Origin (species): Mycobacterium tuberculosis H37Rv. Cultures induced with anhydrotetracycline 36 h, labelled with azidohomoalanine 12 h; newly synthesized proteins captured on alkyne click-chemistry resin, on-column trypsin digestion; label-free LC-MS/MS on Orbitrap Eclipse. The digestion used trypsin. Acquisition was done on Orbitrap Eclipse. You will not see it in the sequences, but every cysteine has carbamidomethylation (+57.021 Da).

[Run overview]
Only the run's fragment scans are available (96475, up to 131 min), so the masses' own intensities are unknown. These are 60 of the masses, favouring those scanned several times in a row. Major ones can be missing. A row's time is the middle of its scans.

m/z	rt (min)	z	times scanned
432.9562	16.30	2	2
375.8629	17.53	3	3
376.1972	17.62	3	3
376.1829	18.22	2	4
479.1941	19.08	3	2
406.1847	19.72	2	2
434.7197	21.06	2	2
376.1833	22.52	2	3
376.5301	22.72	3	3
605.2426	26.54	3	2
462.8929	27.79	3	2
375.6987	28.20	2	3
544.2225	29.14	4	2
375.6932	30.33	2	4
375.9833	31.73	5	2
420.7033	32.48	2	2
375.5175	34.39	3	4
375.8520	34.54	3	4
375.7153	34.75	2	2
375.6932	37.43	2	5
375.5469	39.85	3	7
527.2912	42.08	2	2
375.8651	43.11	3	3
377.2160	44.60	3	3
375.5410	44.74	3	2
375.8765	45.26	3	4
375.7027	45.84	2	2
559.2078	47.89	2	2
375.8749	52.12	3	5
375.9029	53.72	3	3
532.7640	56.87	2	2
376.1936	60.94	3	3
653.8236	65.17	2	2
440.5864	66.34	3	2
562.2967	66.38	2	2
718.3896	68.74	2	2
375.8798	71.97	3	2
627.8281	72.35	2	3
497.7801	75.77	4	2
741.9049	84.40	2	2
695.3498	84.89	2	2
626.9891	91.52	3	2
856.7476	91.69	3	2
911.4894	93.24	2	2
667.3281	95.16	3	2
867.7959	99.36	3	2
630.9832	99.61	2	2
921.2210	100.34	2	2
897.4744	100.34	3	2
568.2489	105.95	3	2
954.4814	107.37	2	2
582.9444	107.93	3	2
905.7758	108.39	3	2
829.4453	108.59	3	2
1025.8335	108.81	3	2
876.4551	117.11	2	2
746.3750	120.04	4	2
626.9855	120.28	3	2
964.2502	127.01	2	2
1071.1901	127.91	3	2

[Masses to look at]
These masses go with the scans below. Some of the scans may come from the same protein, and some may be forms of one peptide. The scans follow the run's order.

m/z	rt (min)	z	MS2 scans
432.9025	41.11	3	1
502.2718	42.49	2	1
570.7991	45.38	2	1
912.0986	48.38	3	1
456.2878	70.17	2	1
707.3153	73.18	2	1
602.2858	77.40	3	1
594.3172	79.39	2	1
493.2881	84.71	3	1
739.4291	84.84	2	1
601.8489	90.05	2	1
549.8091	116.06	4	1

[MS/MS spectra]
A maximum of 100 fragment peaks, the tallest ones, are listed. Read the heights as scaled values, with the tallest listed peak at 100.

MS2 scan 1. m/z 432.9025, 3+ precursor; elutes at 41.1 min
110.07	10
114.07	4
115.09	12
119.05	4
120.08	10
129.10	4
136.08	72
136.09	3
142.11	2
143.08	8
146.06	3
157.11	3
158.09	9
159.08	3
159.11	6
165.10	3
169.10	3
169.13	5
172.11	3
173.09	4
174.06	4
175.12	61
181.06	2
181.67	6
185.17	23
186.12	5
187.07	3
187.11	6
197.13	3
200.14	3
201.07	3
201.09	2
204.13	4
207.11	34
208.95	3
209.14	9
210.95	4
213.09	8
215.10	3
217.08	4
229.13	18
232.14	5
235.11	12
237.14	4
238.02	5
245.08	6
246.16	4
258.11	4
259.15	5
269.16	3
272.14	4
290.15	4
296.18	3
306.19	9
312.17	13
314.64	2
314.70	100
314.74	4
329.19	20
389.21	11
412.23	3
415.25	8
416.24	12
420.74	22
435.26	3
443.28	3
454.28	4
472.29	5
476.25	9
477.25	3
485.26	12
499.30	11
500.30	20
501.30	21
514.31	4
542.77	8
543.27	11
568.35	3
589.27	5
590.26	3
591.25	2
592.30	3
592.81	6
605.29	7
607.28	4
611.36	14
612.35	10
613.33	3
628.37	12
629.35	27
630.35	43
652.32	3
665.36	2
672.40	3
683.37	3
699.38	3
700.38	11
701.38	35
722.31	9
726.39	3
Ions assigned:
- 175.12: y1 +R
- 314.70: y5^2+
- 420.74: y7^2+ +PD
- 485.26: y8^2+ +E
- 542.77: y9^2+ +D
- 592.30: y10^2+ +V
- 157.11: y1-H2O
- 158.09: y1-NH3
- 415.25: y3-NH3
- 514.31: y4-NH3
- 611.36: y5-NH3
- 306.19: y5-NH3^2+
- 726.39: y6-NH3
- 412.23: y7-NH3^2+
- 476.25: y8-H2O^2+
- 185.17: a2
- 454.28: int PVTR
Peptide call: IVDEPDPVTRR [confident]
From: Probable short-chain type dehydrogenase (Rv1865c, P95150)

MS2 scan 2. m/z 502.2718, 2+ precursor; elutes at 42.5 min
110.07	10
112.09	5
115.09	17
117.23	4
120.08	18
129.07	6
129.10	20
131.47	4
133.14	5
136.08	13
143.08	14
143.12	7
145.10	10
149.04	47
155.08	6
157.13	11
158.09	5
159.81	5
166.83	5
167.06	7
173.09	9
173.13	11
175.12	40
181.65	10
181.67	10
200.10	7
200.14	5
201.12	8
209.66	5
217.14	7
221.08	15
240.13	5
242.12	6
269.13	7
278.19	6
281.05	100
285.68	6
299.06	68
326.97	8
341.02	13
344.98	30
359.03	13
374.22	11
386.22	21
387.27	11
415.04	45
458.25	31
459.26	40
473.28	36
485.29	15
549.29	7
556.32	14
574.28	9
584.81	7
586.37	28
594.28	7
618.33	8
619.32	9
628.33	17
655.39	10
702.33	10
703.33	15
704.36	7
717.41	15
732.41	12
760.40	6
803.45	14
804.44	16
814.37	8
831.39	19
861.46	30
Ions assigned:
- 175.12: y1 +R
- 374.22: y3 +AQ
- 473.28: y4 +V
- 586.37: y5 +I
- 717.41: y6 +M
- 804.44: y7 +S
- 861.46: y8 +G
- 143.08: b2 +AA
- 200.10: b3 +G
- 158.09: y1-NH3
- 269.13: b4-H2O
- 115.09: a2
- 112.09: imm(R-NH3)
Peptide call: AAGSMIVAQR [confident]
From: Probable short-chain type dehydrogenase (Rv1865c, P95150)

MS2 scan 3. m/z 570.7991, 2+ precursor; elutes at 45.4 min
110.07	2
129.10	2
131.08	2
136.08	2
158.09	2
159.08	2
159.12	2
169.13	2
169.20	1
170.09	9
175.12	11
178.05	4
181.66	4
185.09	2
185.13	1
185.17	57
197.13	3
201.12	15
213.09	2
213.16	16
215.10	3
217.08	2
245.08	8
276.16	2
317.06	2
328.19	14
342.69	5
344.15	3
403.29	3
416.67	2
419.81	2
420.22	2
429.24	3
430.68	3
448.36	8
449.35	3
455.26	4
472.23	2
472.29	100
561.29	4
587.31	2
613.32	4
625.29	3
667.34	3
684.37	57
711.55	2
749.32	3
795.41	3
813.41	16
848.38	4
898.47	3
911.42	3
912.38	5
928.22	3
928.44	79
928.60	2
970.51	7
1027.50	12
Ions assigned:
- 175.12: y1 +R
- 276.16: y2 +T
- 472.29: y4 +PV
- 587.31: y5 +D
- 684.37: y6 +P
- 342.69: y6^2+
- 813.41: y7 +E
- 928.44: y8 +D
- 1027.50: y9 +V
- 213.16: b2 +IV
- 328.19: b3 +D
- 158.09: y1-NH3
- 455.26: y4-NH3
- 667.34: y6-NH3
- 795.41: y7-H2O
- 911.42: y8-NH3
- 185.17: a2
- 169.13: int PV-CO
- 185.09: int PD-CO
- 197.13: int PV
- 201.12: int VT
- 213.09: int PD
- 215.10: int VD
- 217.08: int DE-CO
- 245.08: int DE
- 344.15: int VDE
Peptide call: IVDEPDPVTR [confident]
From: Probable short-chain type dehydrogenase (Rv1865c, P95150)

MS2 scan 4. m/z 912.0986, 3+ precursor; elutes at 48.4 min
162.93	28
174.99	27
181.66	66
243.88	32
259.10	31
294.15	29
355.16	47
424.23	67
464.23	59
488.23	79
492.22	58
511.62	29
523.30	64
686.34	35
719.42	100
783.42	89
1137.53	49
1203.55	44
Ions assigned: none
Peptide call: unassigned

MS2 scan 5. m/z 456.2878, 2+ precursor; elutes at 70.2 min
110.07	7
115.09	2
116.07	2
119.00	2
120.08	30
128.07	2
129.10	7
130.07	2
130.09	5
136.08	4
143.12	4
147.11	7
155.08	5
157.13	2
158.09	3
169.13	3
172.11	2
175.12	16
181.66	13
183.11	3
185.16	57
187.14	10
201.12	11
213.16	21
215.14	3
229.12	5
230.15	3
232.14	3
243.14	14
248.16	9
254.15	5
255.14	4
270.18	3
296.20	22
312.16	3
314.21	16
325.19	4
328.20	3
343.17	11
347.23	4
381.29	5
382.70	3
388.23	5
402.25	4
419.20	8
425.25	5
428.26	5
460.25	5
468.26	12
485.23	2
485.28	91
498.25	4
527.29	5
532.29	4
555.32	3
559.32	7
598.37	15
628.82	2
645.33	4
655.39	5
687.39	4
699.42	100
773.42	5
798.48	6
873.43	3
Ions assigned:
- 175.12: y1 +R
- 232.14: y2 +G
- 388.23: y4 +GV
- 485.28: y5 +P
- 243.14: y5^2+
- 598.37: y6 +L
- 699.42: y7 +T
- 798.48: y8 +V
- 213.16: b2 +LV
- 314.21: b3 +T
- 158.09: y1-NH3
- 468.26: y5-NH3
- 296.20: b3-H2O
- 185.16: a2
- 155.08: int PG
- 183.11: int VT-H2O
- 187.14: int TL-CO
- 201.12: int VT
- 215.14: int TL
- 254.15: int PGV
Peptide call: LVTLPGVGR [confident]
From: Endonuclease III (nth, P9WQ11)

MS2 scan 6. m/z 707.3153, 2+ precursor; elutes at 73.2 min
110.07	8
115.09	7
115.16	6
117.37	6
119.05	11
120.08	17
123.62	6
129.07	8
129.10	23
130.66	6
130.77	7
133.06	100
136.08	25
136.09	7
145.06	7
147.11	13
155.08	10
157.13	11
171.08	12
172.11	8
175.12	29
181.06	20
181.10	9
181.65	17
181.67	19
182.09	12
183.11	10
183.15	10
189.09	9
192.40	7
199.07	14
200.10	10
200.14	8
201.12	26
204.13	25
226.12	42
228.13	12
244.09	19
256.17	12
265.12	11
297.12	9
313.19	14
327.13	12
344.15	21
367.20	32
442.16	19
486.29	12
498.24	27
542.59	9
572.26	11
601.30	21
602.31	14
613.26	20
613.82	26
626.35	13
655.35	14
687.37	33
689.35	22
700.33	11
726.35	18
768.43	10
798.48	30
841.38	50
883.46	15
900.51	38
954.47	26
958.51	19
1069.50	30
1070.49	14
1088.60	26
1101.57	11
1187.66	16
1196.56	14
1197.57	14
Ions assigned:
- 147.11: y1 +K
- 204.13: y2 +G
- 367.20: y3 +Y
- 498.24: y4 +M
- 613.26: y5 +D
- 726.35: y6 +L
- 841.38: y7 +D
- 954.47: y8 +L
- 1069.50: y9 +D
- 129.10: y1-H2O
- 199.07: b2-H2O
- 327.13: b4-H2O
- 442.16: b5-H2O
- 189.09: a2
- 244.09: int GAD
- 344.15: int DLD
- 136.08: imm(Y)
Peptide call: ESGADLDLDMYGK [confident]
From: Probable short-chain type dehydrogenase (Rv1865c, P95150)

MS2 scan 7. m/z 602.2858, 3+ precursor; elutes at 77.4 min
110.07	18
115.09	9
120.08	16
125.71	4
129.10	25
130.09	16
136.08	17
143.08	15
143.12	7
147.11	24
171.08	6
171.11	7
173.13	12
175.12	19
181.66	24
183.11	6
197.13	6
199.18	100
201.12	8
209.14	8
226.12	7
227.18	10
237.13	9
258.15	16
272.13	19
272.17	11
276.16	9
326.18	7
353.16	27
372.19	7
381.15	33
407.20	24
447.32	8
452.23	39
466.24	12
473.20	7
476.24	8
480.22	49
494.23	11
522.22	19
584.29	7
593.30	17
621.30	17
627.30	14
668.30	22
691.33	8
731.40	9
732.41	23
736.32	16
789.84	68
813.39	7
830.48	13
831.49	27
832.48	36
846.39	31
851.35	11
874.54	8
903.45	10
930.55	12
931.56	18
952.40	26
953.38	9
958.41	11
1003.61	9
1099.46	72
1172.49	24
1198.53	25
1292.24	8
Ions assigned:
- 147.11: y1 +K
- 276.16: y2 +E
- 407.20: y3 +M
- 522.22: y4 +D
- 621.30: y5 +V
- 736.32: y6 +D
- 851.35: y7 +D
- 952.40: y8 +T
- 1099.46: y9 +F
- 1198.53: y10 +V
- 668.30: y11^2+ +H
- 789.84: y14^2+ +GGE
- 846.39: y15^2+ +L
- 227.18: b2 +LL
- 129.10: y1-H2O
- 130.09: y1-NH3
- 258.15: y2-H2O
- 199.18: a2
- 143.12: int LG-CO
- 171.11: int LG
- 209.14: int HV-CO
- 237.13: int HV
- 381.15: int GGEH
- 110.07: imm(H)
- 120.08: imm(F)
Peptide call: LLGGEHVFTDDVDMEK [confident]
From: Probable short-chain type dehydrogenase (Rv1865c, P95150)

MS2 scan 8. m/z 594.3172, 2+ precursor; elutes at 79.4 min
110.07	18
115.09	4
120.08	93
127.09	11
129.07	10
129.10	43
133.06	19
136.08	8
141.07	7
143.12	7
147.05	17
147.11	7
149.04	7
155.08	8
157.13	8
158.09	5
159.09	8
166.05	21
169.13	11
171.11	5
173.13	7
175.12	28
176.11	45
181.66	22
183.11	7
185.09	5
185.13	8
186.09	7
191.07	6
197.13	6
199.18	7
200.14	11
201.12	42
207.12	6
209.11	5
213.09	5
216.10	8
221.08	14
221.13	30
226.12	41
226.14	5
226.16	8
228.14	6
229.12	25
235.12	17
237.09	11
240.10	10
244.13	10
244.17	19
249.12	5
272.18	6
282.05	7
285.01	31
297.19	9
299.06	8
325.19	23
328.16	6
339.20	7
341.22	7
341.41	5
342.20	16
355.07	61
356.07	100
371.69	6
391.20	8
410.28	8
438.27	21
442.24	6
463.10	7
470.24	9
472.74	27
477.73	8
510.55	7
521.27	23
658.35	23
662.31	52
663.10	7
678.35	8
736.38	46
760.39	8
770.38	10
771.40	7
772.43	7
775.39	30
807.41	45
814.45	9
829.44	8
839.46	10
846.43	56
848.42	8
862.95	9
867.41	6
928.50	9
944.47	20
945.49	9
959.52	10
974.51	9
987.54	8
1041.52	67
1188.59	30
Ions assigned:
- 175.12: y1 +R
- 391.20: y3 +SE
- 662.31: y6 +GVD
- 775.39: y7 +L
- 846.43: y8 +A
- 959.52: y9 +I
- 229.12: b2 +DL
- 342.20: b3 +I
- 158.09: y1-NH3
- 201.12: a2
Peptide call: DLIALGVDSER [confident]
From: Possible conserved protein (Rv0225, P96407)

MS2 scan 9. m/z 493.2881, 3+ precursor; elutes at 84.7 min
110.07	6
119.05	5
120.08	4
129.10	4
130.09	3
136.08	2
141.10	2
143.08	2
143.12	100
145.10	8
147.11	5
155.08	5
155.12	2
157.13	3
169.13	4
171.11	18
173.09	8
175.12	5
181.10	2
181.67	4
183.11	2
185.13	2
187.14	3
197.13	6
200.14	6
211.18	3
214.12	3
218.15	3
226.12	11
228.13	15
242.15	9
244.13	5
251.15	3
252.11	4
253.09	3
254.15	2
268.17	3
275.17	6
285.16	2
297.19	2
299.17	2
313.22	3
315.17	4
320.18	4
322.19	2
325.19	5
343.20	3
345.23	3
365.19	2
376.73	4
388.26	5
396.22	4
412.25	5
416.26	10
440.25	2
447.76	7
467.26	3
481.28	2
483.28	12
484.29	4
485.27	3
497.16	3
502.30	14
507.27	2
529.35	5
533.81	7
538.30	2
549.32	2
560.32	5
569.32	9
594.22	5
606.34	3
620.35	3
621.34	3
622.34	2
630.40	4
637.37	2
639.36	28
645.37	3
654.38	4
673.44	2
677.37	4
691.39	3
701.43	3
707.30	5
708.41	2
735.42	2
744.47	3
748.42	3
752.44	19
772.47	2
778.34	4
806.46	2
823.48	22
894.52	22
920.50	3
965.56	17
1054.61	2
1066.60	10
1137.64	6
Ions assigned:
- 147.11: y1 +K
- 218.15: y2 +A
- 275.17: y3 +G
- 388.26: y4 +L
- 502.30: y5 +N
- 639.36: y6 +H
- 320.18: y6^2+
- 752.44: y7 +L
- 376.73: y7^2+
- 823.48: y8 +A
- 412.25: y8^2+
- 894.52: y9 +A
- 447.76: y9^2+
- 965.56: y10 +A
- 483.28: y10^2+
- 1066.60: y11 +T
- 533.81: y11^2+
- 1137.64: y12 +A
- 569.32: y12^2+
- 654.38: y14^2+ +GL
- 171.11: b2 +GI
- 228.13: b3 +G
- 129.10: y1-H2O
- 130.09: y1-NH3
- 485.27: y5-NH3
- 735.42: y7-NH3
- 806.46: y8-NH3
- 560.32: y12-H2O^2+
- 645.37: y14-H2O^2+
- 637.37: b8-H2O
- 708.41: b9-H2O
- 143.12: a2
- 200.14: a3
- 143.08: int AA
- 145.10: int AT-CO
- 155.08: int AT-H2O
- 157.13: int LA-CO
- 173.09: int AT
- 185.13: int LA
- 214.12: int AAA
- 226.12: int ATA-H2O
- 242.15: int GLA
- 244.13: int ATA
- 251.15: int LH
- 252.11: int HN
- 285.16: int NLG
- 315.17: int ATAA
- 322.19: int ALH
- 343.20: int GLAT
- 365.19: int LHN
- 110.07: imm(H)
Peptide call: GIGLATAAALHNLGAK [confident]
From: Probable short-chain type dehydrogenase (Rv1865c, P95150)
Probable second peptide in the scan: DHEDPLAATIALGR [z=3] - y1 175.12, b2 253.09, y3 345.23, y4 416.26, b4 497.16, y5 529.35, b5 594.22, y6 630.40, y7 701.43, b6 707.30, y8 772.47, b7 778.34

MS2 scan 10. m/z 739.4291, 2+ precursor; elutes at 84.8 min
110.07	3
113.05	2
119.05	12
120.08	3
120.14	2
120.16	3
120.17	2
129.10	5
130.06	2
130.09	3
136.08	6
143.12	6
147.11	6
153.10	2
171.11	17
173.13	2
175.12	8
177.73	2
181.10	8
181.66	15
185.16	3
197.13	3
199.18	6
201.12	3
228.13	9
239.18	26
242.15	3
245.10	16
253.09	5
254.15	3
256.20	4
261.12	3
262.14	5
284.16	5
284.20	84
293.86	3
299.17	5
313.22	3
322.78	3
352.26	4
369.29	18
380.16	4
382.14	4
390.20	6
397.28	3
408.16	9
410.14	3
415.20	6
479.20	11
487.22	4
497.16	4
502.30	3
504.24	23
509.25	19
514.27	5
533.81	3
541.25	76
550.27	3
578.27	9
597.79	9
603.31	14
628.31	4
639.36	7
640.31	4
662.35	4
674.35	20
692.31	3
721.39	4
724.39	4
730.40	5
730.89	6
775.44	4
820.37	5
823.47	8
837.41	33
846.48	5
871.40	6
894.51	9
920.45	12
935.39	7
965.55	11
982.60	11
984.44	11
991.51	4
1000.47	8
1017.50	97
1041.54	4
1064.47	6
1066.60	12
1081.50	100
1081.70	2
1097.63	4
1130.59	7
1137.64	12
Same neutral mass as scan 9, in a different charge state and at about the same time. Shared peaks include scan 9's y1, y5, y6, y8, y9, y10, y11 and y12.
Ions assigned:
- 147.11: y1 +K
- 502.30: y5
- 639.36: y6 +H
- 823.47: y8 +AL
- 894.51: y9 +A
- 965.55: y10 +A
- 1066.60: y11 +T
- 1137.64: y12 +A
- 171.11: b2 +GI
- 228.13: b3 +G
- 129.10: y1-H2O
- 130.09: y1-NH3
- 201.12: y2-NH3
- 153.10: b2-H2O
- 143.12: a2
- 110.07: imm(H)
Peptide call: GIGLATAAALHNLGAK [probable]
From: Probable short-chain type dehydrogenase (Rv1865c, P95150)
Probable second peptide in the scan: LGLLPM[Oxidation]YAVNQDK [z=2] - y2 262.14, b3 284.20, y3 390.20, b4 397.28, y4 504.24, y5 603.31, y6 674.35, y7 837.41, y8 984.44, y9 1081.50

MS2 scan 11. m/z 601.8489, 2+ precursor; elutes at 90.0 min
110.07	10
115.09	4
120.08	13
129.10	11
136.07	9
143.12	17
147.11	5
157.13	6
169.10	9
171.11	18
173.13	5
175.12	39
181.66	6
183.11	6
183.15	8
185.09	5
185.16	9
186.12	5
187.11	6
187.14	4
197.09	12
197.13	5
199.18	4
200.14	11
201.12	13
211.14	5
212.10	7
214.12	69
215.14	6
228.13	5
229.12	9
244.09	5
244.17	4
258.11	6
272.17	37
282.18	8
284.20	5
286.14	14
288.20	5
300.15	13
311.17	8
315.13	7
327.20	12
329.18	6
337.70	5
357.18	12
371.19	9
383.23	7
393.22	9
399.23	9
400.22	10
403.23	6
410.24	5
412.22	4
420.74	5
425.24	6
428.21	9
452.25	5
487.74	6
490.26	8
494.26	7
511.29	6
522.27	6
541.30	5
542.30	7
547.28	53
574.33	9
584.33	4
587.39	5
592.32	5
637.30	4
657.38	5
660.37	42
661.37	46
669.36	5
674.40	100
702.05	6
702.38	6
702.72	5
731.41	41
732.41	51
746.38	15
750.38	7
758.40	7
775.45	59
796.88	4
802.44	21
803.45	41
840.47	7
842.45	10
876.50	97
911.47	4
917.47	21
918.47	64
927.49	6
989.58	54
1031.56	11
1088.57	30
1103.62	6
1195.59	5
Ions assigned:
- 175.12: y1 +R
- 393.22: y3 +FA
- 674.40: y6 +PAL
- 337.70: y6^2+
- 775.45: y7 +T
- 876.50: y8 +T
- 989.58: y9 +L
- 1103.62: y10 +N
- 214.12: b2 +VN
- 327.20: b3 +L
- 657.38: y6-NH3
- 197.09: b2-NH3
- 410.24: b4-H2O
- 511.29: b5-H2O
- 186.12: a2
- 282.18: int PAL
- 300.15: int TTP
- 311.17: int NLT-H2O
- 329.18: int NLT
- 371.19: int TTPA
- 383.23: int TPAL
- 120.08: imm(F)
Peptide call: VNLTTPALFAR [confident]
From: Endonuclease III (nth, P9WQ11)
Probable second peptide in the scan: LGLDAALGSIDR [z=2] - b2 171.11, b3 284.20, b4 399.23, y3 403.23, y4 490.26, b6 541.30, y5 547.28, y6 660.37, y7 731.41, y8 802.44, y9 917.47

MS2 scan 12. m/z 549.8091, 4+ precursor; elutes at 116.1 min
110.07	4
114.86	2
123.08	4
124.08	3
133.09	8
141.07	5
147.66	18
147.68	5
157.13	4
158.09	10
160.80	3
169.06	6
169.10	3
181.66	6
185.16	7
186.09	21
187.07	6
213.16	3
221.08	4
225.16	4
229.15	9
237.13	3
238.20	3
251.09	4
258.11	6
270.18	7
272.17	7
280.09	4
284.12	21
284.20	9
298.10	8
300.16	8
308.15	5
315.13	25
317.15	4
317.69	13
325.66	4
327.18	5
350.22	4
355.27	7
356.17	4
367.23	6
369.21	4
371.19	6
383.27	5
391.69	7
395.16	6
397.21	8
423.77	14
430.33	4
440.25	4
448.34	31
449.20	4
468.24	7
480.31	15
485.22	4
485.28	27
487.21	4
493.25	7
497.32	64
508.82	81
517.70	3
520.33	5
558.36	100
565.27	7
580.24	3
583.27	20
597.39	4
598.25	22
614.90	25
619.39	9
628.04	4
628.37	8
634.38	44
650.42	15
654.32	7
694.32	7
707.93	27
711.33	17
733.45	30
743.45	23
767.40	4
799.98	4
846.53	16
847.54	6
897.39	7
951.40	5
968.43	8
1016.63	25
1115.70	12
Ions assigned:
- 272.17: y2 +PR
- 497.32: y4 +PK
- 634.38: y5 +H
- 317.69: y5^2+
- 733.45: y6 +V
- 367.23: y6^2+
- 846.53: y7 +I
- 423.77: y7^2+
- 480.31: y8^2+ +L
- 1016.63: y9 +G
- 508.82: y9^2+
- 1115.70: y10 +V
- 558.36: y10^2+
- 614.90: y11^2+ +I
- 650.42: y12^2+ +A
- 707.93: y13^2+ +D
- 743.45: y14^2+ +A
- 186.09: b2 +NA
- 315.13: b3 +E
- 598.25: b6 +PAD
- 711.33: b7 +I
- 897.39: b9 +AD
- 968.43: b10 +A
- 169.06: b2-NH3
- 298.10: b3-NH3
- 395.16: b4-NH3
- 580.24: b6-H2O
- 951.40: b10-NH3
- 158.09: a2
- 169.10: int PA
- 185.16: int IV-CO
- 187.07: int AD
- 213.16: int IV
- 237.13: int VH
- 258.11: int ADA
- 270.18: int IVG
- 284.12: int PAD
- 284.20: int AIV
- 300.16: int ADI
- 350.22: int IVH
- 371.19: int ADIA
- 383.27: int IVGL
- 397.21: int PADI
- 468.24: int PADIA
- 583.27: int PADIAD
- 110.07: imm(H)
Peptide call: NAEPADIADAIVGLIVHPKPR [confident]
From: Probable short-chain type dehydrogenase (Rv1865c, P95150)

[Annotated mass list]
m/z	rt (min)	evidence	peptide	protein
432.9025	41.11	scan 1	IVDEPDPVTRR	Probable short-chain type dehydrogenase (P95150)
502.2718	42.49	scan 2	AAGSMIVAQR	Probable short-chain type dehydrogenase (P95150)
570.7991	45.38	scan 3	IVDEPDPVTR	Probable short-chain type dehydrogenase (P95150)
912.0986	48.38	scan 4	not assigned	-
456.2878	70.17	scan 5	LVTLPGVGR	nth
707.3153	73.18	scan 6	ESGADLDLDMYGK	Probable short-chain type dehydrogenase (P95150)
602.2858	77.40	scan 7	LLGGEHVFTDDVDMEK	Probable short-chain type dehydrogenase (P95150)
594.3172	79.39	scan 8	DLIALGVDSER	Possible conserved protein (P96407)
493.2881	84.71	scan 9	GIGLATAAALHNLGAK	Probable short-chain type dehydrogenase (P95150)
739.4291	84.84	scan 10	GIGLATAAALHNLGAK	Probable short-chain type dehydrogenase (P95150)
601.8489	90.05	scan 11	VNLTTPALFAR	nth
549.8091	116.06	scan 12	NAEPADIADAIVGLIVHPKPR	Probable short-chain type dehydrogenase (P95150)

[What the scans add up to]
- Scans 1, 2, 3, 6, 7, 9, 10 and 12: 7 peptides of Probable short-chain type dehydrogenase (Rv1865c, P95150). These scans cover residues 28-43, 56-68, 106-116, 211-231, 237-246 and 259-274 of its 286 residues.
- Scans 5 and 11: 2 peptides of Endonuclease III (nth, P9WQ11). These scans cover residues 58-68 and 122-130 of its 245 residues.